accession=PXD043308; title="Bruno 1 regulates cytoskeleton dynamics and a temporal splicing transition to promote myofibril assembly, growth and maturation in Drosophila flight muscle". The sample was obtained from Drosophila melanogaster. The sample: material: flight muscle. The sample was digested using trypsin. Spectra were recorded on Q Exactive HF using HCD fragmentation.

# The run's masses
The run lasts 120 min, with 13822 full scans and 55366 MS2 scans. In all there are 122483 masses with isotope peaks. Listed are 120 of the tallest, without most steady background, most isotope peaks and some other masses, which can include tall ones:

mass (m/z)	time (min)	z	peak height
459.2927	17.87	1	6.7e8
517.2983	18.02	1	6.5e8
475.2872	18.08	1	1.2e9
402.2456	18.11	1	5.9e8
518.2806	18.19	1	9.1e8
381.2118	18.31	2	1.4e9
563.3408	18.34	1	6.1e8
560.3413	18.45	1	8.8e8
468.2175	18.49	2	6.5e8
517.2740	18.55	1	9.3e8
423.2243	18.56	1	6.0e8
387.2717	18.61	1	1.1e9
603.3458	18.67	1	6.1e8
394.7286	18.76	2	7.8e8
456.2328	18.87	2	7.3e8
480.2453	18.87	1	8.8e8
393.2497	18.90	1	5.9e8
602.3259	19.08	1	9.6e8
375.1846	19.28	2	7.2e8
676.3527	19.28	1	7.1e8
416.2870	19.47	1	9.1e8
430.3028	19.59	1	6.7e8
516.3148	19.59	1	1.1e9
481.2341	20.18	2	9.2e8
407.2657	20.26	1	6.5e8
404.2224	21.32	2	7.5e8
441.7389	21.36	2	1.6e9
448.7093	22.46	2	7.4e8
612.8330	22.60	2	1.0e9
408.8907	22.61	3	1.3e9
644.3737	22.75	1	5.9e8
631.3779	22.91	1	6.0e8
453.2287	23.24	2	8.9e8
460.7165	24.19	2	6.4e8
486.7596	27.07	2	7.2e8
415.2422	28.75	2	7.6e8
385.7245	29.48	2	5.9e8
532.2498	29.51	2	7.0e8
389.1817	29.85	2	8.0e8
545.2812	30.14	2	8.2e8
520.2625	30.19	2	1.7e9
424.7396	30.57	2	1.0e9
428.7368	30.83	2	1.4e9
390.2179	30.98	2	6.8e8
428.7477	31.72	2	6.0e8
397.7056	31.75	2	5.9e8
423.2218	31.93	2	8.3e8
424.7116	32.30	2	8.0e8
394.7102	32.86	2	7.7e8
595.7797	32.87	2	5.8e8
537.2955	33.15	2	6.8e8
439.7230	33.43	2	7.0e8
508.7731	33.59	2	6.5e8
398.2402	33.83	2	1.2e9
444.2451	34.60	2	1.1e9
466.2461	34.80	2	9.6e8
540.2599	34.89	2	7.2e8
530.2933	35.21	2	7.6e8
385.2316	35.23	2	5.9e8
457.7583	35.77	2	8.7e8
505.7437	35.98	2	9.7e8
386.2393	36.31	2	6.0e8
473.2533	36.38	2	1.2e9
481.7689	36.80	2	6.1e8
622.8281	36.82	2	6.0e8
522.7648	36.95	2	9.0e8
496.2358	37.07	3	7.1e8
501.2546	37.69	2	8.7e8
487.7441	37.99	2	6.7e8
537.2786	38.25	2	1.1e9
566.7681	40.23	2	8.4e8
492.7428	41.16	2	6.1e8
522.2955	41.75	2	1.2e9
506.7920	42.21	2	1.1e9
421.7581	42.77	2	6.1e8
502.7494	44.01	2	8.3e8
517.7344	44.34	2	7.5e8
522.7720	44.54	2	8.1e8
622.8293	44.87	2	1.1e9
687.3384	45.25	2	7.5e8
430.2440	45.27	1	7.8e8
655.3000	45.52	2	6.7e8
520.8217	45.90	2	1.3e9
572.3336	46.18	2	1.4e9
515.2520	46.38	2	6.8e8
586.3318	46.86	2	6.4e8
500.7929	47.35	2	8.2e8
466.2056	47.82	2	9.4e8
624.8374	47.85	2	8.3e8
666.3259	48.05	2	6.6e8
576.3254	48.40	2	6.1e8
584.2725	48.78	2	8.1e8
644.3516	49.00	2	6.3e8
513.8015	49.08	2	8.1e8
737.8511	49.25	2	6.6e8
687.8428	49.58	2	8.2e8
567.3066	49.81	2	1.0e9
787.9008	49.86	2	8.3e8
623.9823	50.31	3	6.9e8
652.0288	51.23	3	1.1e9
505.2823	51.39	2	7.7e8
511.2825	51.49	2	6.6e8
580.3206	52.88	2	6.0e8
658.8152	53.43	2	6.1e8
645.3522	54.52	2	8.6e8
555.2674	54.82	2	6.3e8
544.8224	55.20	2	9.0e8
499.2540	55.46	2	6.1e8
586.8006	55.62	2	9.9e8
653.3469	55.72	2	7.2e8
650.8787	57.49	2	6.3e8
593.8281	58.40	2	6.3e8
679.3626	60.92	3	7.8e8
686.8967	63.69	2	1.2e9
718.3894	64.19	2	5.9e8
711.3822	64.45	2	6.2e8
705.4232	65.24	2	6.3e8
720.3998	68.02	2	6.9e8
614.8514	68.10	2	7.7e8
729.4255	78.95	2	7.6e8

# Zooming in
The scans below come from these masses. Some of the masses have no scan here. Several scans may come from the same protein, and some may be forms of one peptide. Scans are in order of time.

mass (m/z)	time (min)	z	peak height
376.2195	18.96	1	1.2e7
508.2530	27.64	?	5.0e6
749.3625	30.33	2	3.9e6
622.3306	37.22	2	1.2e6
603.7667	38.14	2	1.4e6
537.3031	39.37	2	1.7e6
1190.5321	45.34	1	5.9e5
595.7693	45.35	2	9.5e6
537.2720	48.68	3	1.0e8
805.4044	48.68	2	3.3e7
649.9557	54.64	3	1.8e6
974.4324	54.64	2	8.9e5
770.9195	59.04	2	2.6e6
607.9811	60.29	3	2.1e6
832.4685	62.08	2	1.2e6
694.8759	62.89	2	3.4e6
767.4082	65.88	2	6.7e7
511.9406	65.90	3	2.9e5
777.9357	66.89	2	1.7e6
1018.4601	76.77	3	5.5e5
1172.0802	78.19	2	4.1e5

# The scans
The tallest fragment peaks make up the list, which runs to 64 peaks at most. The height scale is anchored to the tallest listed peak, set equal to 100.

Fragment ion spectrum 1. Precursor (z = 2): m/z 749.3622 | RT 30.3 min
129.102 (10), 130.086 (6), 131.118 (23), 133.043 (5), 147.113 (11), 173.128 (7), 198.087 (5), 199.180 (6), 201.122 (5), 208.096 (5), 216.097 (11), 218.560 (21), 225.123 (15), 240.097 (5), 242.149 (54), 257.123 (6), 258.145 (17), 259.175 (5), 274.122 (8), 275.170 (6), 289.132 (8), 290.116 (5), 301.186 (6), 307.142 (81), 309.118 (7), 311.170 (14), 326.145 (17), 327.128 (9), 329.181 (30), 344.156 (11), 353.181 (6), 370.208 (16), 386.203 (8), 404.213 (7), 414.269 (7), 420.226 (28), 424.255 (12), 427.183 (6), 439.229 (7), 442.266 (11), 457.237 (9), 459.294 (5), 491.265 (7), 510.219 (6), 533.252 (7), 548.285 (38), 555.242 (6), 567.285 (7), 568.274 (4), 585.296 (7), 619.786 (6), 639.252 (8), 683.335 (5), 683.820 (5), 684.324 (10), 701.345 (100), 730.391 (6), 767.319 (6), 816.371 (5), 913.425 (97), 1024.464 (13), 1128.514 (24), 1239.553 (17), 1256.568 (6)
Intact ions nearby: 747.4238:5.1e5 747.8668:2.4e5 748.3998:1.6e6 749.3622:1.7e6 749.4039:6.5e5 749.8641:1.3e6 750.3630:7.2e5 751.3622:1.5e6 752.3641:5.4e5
Call: LQQSQPDPAEEQK, very strong, 99%
Identified fragments:
ion	m/z
y1	147.113
y2	275.170
y3	404.213
y4	533.252
y6	701.345
y7	816.371
y8	913.425
y10	1128.514
y11	1256.568
b2	242.149
b3	370.208
b4	457.237
b5	585.296
y1-H2O	129.102
y1-NH3	130.086
y2-NH3	258.145
y3-H2O	386.203
y6-H2O	683.335
y6-NH3	684.324
y9-NH3	1024.464
y11-NH3	1239.553
y11-H2O(2+)	619.786
y12-H2O(2+)	683.820
b2-NH3	225.123
b3-NH3	353.181
b4-H2O	439.229
b5-H2O	567.285
b5-NH3	568.274
int QS-H2O	198.087
int QS	216.097
int QQ	257.123
int QQS-H2O	326.145
int QQS	344.156
int PAEE	427.183
int PDPAE	510.219
int PAEEQ	555.242

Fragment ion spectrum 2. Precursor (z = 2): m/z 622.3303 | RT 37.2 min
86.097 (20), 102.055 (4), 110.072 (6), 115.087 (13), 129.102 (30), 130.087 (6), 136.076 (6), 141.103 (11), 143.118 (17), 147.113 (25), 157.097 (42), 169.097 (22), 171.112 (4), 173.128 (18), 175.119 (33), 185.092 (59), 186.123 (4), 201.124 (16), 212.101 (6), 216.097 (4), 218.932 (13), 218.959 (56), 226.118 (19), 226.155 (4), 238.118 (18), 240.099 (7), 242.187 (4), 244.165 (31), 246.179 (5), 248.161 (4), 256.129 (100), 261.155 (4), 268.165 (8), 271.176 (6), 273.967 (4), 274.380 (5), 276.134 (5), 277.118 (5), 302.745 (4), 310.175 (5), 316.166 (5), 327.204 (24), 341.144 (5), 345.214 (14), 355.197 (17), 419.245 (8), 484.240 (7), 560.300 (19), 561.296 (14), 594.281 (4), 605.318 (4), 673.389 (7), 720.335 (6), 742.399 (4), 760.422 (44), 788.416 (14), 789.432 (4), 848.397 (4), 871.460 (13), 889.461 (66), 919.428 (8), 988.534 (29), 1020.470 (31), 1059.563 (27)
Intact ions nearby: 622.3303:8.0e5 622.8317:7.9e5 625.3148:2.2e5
Call: SPAVESISQTPK, very strong, 99%
Identified fragments:
ion	m/z
y1	147.113
y2	244.165
y3	345.214
y5	560.300
y6	673.389
y7	760.422
y8	889.461
y9	988.534
y10	1059.563
b2	185.092
b3	256.129
b4	355.197
b5	484.240
y1-H2O	129.102
y1-NH3	130.087
y2-H2O	226.155
y3-H2O	327.204
y8-H2O	871.460
b3-H2O	238.118
a2	157.097
int PA-CO	141.103
int AV-CO	143.118
int PA	169.097
int AV	171.112
int SI-CO	173.128
int SI	201.124
int SQ	216.097
int PAV	268.165
imm. L/I	86.097
imm. E	102.055

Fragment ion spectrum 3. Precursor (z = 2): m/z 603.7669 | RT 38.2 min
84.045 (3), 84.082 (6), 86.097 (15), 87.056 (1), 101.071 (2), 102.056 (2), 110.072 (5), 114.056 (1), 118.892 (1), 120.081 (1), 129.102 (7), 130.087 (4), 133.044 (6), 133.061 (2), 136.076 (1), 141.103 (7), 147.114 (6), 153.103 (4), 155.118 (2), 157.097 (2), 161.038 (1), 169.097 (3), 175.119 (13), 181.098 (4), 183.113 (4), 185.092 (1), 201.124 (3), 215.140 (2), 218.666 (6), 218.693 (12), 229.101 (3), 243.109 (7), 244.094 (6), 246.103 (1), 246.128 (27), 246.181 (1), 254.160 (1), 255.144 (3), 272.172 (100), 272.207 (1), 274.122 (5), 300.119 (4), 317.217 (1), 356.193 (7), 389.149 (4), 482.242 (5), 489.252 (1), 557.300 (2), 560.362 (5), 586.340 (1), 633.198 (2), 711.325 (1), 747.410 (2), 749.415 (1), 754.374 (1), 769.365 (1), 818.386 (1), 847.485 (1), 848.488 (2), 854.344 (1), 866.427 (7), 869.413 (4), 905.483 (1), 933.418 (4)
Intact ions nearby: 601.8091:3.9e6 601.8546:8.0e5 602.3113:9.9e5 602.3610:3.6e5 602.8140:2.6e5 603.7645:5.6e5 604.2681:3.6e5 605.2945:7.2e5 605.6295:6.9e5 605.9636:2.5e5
Call: C[Carbamidomethyl]LDNM[Oxidation]GIDPR, very strong, 99%
Identified fragments:
ion	m/z
y1	175.119
y2	272.172
y5	557.300
y7	818.386
y8	933.418
b2	274.122
b3	389.149
y2-H2O	254.160
y2-NH3	255.144
y8-CH4SO	869.413
b5-NH3	633.198
a1	133.044
a2	246.128
imm. L/I	86.097
imm. N	87.056

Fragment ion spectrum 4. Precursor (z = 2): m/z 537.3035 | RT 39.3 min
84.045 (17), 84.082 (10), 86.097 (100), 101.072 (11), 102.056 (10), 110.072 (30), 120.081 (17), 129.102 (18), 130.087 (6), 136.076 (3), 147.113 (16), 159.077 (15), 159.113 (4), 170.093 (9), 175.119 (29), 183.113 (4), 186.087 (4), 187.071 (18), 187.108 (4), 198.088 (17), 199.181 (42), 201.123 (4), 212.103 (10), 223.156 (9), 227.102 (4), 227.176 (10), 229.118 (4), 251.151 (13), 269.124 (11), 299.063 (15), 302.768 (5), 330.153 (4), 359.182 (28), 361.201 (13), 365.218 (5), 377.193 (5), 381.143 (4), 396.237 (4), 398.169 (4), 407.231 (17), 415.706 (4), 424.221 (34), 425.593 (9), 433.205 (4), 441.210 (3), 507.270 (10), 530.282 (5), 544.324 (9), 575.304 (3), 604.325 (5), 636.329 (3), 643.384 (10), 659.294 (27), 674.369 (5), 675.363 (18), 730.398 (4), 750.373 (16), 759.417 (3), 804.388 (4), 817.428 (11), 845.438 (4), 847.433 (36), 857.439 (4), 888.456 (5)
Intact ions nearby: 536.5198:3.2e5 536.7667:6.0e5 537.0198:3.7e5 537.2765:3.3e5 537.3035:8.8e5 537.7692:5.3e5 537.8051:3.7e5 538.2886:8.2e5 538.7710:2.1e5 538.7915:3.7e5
Call: LLPNQTPYK, moderate, 75%
Identified fragments:
ion	m/z
y1	147.113
y3	407.231
y6	750.373
y7	847.433
y7(2+)	424.221
b2	227.176
y1-H2O	129.102
y1-NH3	130.087
y7-NH3(2+)	415.706
a2	199.181
int PNQT	441.210
imm. Q-NH3	84.045
imm. K-NH3	84.082
imm. L/I	86.097
imm. Q	101.072
imm. Y	136.076

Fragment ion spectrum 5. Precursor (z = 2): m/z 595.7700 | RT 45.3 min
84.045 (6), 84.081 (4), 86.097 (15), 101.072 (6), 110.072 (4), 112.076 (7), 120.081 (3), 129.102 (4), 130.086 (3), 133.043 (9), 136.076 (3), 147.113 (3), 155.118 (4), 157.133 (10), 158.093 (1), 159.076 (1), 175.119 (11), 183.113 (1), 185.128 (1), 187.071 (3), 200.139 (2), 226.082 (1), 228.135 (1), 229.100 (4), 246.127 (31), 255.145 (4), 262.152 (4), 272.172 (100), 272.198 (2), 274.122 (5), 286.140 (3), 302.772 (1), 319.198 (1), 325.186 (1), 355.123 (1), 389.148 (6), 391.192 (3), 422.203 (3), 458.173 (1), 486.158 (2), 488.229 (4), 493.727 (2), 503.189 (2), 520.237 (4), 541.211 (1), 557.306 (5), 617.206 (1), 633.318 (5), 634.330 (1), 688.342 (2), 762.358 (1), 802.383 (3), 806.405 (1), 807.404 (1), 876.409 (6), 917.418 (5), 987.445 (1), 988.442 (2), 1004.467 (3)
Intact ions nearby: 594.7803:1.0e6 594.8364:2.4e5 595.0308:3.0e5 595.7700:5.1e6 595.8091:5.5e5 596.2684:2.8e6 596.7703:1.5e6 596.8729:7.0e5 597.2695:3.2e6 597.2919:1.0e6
Relative to scan 3, the neutral mass is about 15.99 Da lighter. The peaks in common include that scan's b2, b3, y1, y2 and y5. Shifted by that mass: scan 3's y7 to 802.383, y8 to 917.418.
Call: C[Carbamidomethyl]LDNMGIDPR, very strong, 99%
Identified fragments:
ion	m/z
y1	175.119
y2	272.172
y5	557.306
y6	688.342
y7	802.383
y8	917.418
b2	274.122
b3	389.148
b4	503.189
y1-NH3	158.093
y2-NH3	255.145
b4-NH3	486.158
b5-NH3	617.206
a1	133.043
a2	246.127
int GID	286.140
imm. L/I	86.097

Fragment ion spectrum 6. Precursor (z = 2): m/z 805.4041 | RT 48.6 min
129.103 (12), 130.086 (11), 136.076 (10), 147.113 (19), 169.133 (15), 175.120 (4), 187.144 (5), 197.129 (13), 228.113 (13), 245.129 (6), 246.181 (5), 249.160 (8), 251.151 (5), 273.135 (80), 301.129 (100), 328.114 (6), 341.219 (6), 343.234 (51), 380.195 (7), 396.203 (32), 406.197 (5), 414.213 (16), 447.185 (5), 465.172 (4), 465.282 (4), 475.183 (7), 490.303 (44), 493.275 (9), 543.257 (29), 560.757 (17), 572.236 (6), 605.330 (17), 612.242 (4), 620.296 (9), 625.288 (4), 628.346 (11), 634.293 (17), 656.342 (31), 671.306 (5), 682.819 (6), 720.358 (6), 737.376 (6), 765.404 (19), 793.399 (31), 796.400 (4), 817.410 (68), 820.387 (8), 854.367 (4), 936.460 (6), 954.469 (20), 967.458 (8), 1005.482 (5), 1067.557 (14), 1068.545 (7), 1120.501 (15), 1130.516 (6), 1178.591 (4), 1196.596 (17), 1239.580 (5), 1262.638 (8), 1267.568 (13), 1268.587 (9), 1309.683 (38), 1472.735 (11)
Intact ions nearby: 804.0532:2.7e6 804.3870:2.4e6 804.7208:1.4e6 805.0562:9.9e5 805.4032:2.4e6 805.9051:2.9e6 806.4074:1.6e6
Call: HYIELHPDDFPVK, very strong, 99%
Identified fragments:
ion	m/z
y1	147.113
y2	246.181
y3	343.234
y4	490.303
y5	605.330
y6	720.358
y7	817.410
y8	954.469
y9	1067.557
y10	1196.596
y11	1309.683
y12	1472.735
b2	301.129
b3	414.213
b4	543.257
b5	656.342
b6	793.399
b8	1005.482
b9	1120.501
b9(2+)	560.757
b10	1267.568
b10(2+)	634.293
b11(2+)	682.819
y1-H2O	129.103
y1-NH3	130.086
y8-H2O	936.460
y10-H2O	1178.591
b3-H2O	396.203
b10-H2O(2+)	625.288
a2	273.135
a5	628.346
a6	765.404
a10	1239.580
p-H2O(2+)	796.400
int PV-CO	169.133
int PV	197.129
int FP	245.129
int LH	251.151
int PDD	328.114
int ELH	380.195
int YIE	406.197
int HPDD	465.172
int PDDF	475.183
int IELH	493.275
int PDDFP	572.236
int PDDFPV	671.306
imm. Y	136.076

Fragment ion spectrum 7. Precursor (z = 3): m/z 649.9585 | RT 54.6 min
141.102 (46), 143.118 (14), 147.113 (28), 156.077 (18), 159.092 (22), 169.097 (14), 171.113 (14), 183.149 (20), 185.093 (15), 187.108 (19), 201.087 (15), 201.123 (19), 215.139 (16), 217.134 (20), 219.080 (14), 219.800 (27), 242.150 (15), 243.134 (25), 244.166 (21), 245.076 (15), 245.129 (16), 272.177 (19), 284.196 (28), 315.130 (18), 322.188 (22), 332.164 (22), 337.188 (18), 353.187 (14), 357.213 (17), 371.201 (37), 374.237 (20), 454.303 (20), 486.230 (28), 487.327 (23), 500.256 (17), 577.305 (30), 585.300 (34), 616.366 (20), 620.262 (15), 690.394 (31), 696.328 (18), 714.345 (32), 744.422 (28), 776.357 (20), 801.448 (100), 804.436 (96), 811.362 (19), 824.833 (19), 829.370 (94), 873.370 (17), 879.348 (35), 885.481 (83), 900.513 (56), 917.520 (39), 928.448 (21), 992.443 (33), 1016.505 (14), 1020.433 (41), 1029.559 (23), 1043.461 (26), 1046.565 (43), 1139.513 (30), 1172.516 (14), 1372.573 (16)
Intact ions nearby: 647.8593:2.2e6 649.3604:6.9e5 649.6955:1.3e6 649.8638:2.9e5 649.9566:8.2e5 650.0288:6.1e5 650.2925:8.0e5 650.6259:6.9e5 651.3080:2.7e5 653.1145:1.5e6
Call: FPSMLAEEDVDEVDHSK, very strong, 99%
Identified fragments:
ion	m/z
y1	147.113
y3	371.201
y4	486.230
y5	585.300
y6	714.345
y7	829.370
y8	928.448
y9	1043.461
y10	1172.516
y12	1372.573
b2	245.129
b3	332.164
b7	776.357
b9	1020.433
y3-H2O	353.187
y6-H2O	696.328
y7-H2O	811.362
a2	217.134
a9	992.443
int PSMLA	500.256

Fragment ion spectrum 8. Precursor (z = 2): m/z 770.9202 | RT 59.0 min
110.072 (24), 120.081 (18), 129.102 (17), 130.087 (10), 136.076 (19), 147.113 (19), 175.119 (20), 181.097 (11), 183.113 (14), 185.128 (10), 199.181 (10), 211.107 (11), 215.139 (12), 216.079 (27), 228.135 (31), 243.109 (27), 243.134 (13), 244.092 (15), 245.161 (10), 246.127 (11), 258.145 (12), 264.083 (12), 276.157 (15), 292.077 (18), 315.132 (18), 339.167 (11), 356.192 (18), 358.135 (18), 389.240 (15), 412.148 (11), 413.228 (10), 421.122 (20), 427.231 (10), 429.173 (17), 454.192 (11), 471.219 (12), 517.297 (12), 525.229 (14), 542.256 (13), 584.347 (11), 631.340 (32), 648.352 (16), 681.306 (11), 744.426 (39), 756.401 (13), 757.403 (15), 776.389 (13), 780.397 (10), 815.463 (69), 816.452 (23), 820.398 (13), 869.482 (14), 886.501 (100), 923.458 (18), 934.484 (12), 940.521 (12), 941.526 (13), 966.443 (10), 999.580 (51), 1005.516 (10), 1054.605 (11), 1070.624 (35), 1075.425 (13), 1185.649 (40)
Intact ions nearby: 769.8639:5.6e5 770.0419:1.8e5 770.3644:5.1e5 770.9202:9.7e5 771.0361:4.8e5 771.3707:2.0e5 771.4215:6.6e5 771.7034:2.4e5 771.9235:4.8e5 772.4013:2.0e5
Call: LNQDALAALNQIEK, very strong, 99%
Identified fragments:
ion	m/z
y1	147.113
y2	276.157
y3	389.240
y4	517.297
y5	631.340
y6	744.426
y7	815.463
y8	886.501
y9	999.580
y10	1070.624
y11	1185.649
b2	228.135
b3	356.192
b4	471.219
b5	542.256
y1-H2O	129.102
y1-NH3	130.087
y2-H2O	258.145
y8-NH3	869.482
y12-H2O(2+)	648.352
b2-NH3	211.107
b3-NH3	339.167
b4-NH3	454.192
b5-NH3	525.229
b8-NH3	780.397
int AL	185.128
int IE-CO	215.139
int NQ	243.109
int IE	243.134
int QD	244.092
int QDA	315.132
int NQD	358.135
int ALNQ	427.231
int NQDA	429.173

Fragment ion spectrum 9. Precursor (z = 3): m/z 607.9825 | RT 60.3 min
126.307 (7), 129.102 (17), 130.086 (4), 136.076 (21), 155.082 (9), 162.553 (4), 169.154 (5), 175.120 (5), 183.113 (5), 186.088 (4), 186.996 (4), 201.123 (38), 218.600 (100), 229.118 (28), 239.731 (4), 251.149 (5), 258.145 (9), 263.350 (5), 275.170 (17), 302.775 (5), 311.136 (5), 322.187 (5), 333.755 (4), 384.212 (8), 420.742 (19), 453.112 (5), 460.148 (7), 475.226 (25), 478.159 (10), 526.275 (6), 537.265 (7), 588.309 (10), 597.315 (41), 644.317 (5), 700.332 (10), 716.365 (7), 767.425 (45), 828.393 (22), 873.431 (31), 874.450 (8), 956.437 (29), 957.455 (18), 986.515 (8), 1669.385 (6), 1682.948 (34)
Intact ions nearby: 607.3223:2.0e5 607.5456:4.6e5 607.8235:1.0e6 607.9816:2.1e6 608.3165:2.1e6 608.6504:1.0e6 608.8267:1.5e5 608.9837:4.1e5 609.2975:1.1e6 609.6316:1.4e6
Call: HIAFGAIGVGAGAYFDQK, very strong, 99%
Identified fragments:
ion	m/z
y2	275.170
y4	537.265
y5	700.332
y7	828.393
y9	956.437
b2	251.149
b3	322.187
b5	526.275
b6	597.315
b8	767.425
b8(2+)	384.212
y1-H2O	129.102
y1-NH3	130.086
y2-NH3	258.145
int GAG	186.088
imm. Y	136.076

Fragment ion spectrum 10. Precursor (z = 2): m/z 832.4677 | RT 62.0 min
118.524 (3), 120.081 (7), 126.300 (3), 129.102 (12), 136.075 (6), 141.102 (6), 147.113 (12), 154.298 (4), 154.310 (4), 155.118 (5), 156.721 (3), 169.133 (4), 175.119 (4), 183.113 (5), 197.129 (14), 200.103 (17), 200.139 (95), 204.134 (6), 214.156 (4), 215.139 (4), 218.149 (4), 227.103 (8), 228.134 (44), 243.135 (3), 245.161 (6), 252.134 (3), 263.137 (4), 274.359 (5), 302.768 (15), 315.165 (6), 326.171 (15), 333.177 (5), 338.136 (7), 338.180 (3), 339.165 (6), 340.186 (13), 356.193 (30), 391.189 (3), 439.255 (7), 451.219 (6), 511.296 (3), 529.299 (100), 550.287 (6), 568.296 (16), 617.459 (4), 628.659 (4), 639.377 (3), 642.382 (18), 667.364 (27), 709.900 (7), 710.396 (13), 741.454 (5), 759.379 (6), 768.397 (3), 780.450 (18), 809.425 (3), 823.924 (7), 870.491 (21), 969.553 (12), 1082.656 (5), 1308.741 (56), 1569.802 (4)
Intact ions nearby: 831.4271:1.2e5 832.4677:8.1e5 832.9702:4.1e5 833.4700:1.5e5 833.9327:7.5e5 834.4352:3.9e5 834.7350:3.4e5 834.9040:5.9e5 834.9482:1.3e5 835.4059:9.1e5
Call: NIQPELVEVIPVEGK, very strong, 99%
Identified fragments:
ion	m/z
y1	147.113
y2	204.134
y3	333.177
y5	529.299
y6	642.382
y7	741.454
y8	870.491
y9	969.553
y10	1082.656
y12	1308.741
b2	228.134
b3	356.193
y1-H2O	129.102
y3-H2O	315.165
y13-H2O(2+)	709.900
y13-NH3(2+)	710.396
b3-H2O	338.180
b3-NH3	339.165
a2	200.139
int PV-CO	169.133
int PV	197.129
int EL-CO	215.139
int PE	227.103
int EL	243.135
int PVE	326.171
int PEL	340.186
int PELV	439.255
int PELVE	568.296
int PELVEV	667.364

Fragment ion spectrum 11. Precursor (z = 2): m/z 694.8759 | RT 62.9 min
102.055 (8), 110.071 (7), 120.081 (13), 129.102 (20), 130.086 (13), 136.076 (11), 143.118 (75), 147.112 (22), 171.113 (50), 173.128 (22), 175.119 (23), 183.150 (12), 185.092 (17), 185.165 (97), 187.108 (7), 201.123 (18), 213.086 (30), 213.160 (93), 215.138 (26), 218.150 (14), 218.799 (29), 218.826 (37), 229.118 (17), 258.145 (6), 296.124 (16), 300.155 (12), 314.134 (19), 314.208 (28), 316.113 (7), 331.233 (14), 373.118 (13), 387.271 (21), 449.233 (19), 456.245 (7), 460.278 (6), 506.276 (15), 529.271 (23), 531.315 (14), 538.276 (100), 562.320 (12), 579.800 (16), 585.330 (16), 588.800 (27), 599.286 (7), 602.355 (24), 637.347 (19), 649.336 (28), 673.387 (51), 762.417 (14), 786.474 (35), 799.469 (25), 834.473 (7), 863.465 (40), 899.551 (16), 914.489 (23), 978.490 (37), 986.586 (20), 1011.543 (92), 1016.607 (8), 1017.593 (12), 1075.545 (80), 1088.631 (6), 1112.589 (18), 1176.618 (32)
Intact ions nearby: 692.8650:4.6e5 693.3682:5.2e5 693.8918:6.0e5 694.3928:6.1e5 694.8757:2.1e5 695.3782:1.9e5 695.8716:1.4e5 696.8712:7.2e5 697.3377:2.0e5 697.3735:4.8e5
Call: VLTPDTLM[Oxidation]DLVR, very strong, 99%
Identified fragments:
ion	m/z
y1	175.119
y3	387.271
y5	649.336
y6	762.417
y7	863.465
y8	978.490
y9	1075.545
y9(2+)	538.276
y10(2+)	588.800
b2	213.160
b3	314.208
y7-CH4SO	799.469
y8-CH4SO	914.489
y9-CH4SO	1011.543
y9-CH4SO(2+)	506.276
y9-H2O(2+)	529.271
y10-CH4SO	1112.589
y10-H2O(2+)	579.800
a2	185.165
int TPD-H2O	296.124
int TPD	314.134
Further peaks fit a co-eluting peptide: AVETSLLAAAELAK [z=2] - y1 147.112, b2 171.113, y2 218.150, b3 300.155, y3 331.233, y4 460.278, y5 531.315, y6 602.355, y7 673.387, y8 786.474, y9 899.551, y10 986.586

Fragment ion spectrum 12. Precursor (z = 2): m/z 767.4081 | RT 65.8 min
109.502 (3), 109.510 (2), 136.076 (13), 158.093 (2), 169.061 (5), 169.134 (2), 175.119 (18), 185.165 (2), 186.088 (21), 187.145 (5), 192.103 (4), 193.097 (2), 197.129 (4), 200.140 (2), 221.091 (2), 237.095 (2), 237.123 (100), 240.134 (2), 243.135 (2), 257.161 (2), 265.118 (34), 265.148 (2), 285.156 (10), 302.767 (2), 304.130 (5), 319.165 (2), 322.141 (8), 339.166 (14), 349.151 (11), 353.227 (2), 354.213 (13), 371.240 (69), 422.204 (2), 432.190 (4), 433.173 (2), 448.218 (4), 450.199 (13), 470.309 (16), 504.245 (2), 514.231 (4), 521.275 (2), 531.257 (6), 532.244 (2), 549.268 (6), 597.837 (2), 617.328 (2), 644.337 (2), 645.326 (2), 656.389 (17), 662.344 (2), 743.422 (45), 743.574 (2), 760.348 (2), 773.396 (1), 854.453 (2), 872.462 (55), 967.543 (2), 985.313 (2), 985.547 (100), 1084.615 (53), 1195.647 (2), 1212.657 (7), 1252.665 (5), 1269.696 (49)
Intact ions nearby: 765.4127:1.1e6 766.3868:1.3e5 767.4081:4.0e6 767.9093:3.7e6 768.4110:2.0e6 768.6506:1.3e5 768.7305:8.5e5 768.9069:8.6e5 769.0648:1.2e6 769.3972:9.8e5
Call: TYGQVLESWVPVR, very strong, 99%
Identified fragments:
ion	m/z
y1	175.119
y3	371.240
y4	470.309
y5	656.389
y6	743.422
y7	872.462
y8	985.547
y9	1084.615
y11	1269.696
b2	265.118
b3	322.141
b4	450.199
b5	549.268
y1-NH3	158.093
y2-NH3	257.161
y3-NH3	354.213
y7-H2O	854.453
y8-H2O	967.543
y10-NH3	1195.647
y10-H2O(2+)	597.837
y11-NH3	1252.665
b3-H2O	304.130
b4-H2O	432.190
b4-NH3	433.173
b5-H2O	531.257
b5-NH3	532.244
b6-H2O	644.337
b6-NH3	645.326
a2	237.123
a4	422.204
a5	521.275
int VP-CO	169.134
int GQ	186.088
int YG-CO	193.097
int VP	197.129
int YG	221.091
int LE	243.135
int GQV	285.156
int YGQ	349.151
int YGQV	448.218
imm. Y	136.076

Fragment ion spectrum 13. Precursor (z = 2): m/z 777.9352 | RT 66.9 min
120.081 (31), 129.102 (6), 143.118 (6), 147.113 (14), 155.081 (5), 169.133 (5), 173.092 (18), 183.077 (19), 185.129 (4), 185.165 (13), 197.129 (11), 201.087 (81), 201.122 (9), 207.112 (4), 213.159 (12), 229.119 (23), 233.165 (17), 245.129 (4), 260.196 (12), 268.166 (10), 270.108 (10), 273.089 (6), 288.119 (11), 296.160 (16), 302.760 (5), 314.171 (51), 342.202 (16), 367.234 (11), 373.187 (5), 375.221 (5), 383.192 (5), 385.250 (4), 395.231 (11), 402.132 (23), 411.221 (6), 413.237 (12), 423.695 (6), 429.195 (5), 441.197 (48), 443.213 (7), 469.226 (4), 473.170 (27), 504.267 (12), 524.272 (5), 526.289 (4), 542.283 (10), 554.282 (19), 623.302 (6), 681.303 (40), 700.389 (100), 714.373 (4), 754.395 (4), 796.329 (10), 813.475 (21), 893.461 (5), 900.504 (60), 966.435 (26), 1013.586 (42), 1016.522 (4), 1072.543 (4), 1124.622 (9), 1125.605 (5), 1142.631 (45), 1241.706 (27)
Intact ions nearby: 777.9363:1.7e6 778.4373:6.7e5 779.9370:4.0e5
Call: EAIVEISLPVEDIK, very strong, 99%
Identified fragments:
ion	m/z
y1	147.113
y2	260.196
y3	375.221
y4	504.267
y6	700.389
y7	813.475
y8	900.504
y9	1013.586
y10	1142.631
y11	1241.706
b2	201.087
b3	314.171
b4	413.237
b5	542.283
y1-H2O	129.102
y10-H2O	1124.622
y10-NH3	1125.605
b2-H2O	183.077
b3-H2O	296.160
b4-H2O	395.231
b5-H2O	524.272
a2	173.092
int PV-CO	169.133
int AI	185.129
int IV-CO	185.165
int PV	197.129
int IS	201.122
int IV	213.159
int VE	229.119
int IVE	342.202
int PVED	441.197
int PVEDI	554.282

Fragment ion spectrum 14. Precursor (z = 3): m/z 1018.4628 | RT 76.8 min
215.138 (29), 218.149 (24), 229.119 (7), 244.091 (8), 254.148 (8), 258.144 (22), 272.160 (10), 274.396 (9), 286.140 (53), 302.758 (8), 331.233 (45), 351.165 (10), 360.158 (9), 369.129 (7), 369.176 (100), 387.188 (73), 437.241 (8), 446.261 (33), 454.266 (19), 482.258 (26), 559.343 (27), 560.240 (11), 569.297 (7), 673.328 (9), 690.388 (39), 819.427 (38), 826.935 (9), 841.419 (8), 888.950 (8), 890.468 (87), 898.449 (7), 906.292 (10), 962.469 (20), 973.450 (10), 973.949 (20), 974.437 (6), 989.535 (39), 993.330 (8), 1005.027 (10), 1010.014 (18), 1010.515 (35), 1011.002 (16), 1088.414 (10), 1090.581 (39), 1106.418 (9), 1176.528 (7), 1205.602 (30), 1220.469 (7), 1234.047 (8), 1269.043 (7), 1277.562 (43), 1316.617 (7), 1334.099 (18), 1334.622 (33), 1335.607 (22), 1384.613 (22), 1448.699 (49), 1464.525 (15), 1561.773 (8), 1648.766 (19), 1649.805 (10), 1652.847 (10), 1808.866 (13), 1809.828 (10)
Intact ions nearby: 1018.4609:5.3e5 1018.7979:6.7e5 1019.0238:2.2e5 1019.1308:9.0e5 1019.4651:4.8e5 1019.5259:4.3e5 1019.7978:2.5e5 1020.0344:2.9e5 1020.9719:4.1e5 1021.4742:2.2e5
Call: DGLTLSDYNEHC[Carbamidomethyl]SINEDTVAEMLDLAK, very strong, 99%
Identified fragments:
ion	m/z
y2	218.149
y3	331.233
y4	446.261
y5	559.343
y6	690.388
y7	819.427
y8	890.468
y9	989.535
y10	1090.581
y11	1205.602
y13	1448.699
y14	1561.773
y16	1808.866
y17(2+)	973.450
y20(2+)	1176.528
y21(2+)	1234.047
y22(2+)	1277.562
y23(2+)	1334.099
y24(2+)	1384.613
b3	286.140
b4	387.188
y22-NH3(2+)	1269.043
b4-H2O	369.176
b5-H2O	482.258
b6-H2O	569.297
a3	258.144
int LT	215.138
int LD	229.119
int NE	244.091
int GLT-H2O	254.148
int GLT	272.160
int MLD	360.158
y17(2+) M+1	973.949

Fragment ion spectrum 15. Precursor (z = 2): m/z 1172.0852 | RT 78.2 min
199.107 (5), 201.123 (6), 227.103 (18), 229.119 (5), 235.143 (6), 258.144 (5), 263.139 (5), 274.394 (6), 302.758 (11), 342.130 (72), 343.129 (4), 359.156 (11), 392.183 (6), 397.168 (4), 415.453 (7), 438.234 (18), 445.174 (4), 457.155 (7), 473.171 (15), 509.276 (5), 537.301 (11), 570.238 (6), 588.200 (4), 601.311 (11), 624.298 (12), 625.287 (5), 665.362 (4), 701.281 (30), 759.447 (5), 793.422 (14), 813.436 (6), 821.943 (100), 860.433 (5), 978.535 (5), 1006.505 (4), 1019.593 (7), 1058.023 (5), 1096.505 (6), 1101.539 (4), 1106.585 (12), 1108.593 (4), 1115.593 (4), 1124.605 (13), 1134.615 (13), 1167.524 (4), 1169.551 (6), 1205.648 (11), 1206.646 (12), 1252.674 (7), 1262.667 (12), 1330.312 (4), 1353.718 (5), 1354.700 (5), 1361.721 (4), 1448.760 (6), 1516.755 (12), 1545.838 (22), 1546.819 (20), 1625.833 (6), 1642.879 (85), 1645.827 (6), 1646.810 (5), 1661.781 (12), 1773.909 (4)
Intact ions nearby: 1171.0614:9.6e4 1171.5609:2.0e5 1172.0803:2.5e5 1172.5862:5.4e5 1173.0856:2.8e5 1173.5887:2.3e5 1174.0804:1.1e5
Call: LDPEDMPPSVQDLLQQVYQK, very strong, 99%
Identified fragments:
ion	m/z
y3	438.234
y4	537.301
y5	665.362
y6	793.422
y8	1019.593
y9	1134.615
y10	1262.667
y11	1361.721
y12	1448.760
y13	1545.838
y14	1642.879
y14(2+)	821.943
y15	1773.909
y18(2+)	1058.023
b2	229.119
b5	570.238
b6	701.281
y2-NH3	258.144
y14-NH3	1625.833
y14-NH3(2+)	813.436
b15-NH3	1661.781
a2	201.123
int PE-CO	199.107
int PE	227.103
int VY-CO	235.143
int VY	263.139
int DPE	342.130
int DPED	457.155
int PEDM	473.171
int PPSVQD	624.298

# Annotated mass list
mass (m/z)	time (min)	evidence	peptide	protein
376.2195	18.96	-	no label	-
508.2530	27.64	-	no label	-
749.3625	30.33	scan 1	LQQSQPDPAEEQK	Tom5
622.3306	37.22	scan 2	SPAVESISQTPK	Mical
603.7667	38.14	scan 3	C[Carbamidomethyl]LDNM[Oxidation]GIDPR	Eaat1
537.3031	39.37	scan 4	LLPNQTPYK (uncertain)	Mical, if the peptide is right
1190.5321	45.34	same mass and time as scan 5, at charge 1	C[Carbamidomethyl]LDNMGIDPR	Eaat1
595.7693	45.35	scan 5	C[Carbamidomethyl]LDNMGIDPR	Eaat1
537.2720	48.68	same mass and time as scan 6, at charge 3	HYIELHPDDFPVK	ND-B14.5B
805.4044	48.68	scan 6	HYIELHPDDFPVK	ND-B14.5B
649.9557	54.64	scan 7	FPSMLAEEDVDEVDHSK	Mical
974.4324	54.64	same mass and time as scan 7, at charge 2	FPSMLAEEDVDEVDHSK	Mical
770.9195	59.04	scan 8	LNQDALAALNQIEK	Mical
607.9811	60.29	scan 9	HIAFGAIGVGAGAYFDQK	ND-B14.5B
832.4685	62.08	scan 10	NIQPELVEVIPVEGK	Mical
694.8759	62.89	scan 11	VLTPDTLM[Oxidation]DLVR	Eaat1
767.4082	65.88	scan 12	TYGQVLESWVPVR	ND-B14.5B
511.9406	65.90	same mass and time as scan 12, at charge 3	TYGQVLESWVPVR	ND-B14.5B
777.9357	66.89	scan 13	EAIVEISLPVEDIK	Mical
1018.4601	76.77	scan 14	DGLTLSDYNEHC[Carbamidomethyl]SINEDTVAEMLDLAK	Rpn11
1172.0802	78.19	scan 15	LDPEDMPPSVQDLLQQVYQK	Mical

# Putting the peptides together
- Scans 2, 7, 8, 10, 13 and 15: 6 peptides of [F-actin]-monooxygenase Mical (Mical, Q86BA1). These scans cover residues 2120-2145, 2182-2195, 2372-2406 and 2411-2427 of its 4723 residues. Scan 4 may belong here too.
- Scans 3, 5 and 11: 2 peptides of Amino acid transporter (Eaat1, A0A6H2EJK0). These scans cover residues 139-150 and 328-337 of its 523 residues.
- Scans 6, 9 and 12: 3 peptides of NADH dehydrogenase [ubiquinone] 1 subunit C2 (ND-B14.5B, Q9VQM2). These scans cover residues 57-74, 88-100 and 104-116 of its 116 residues.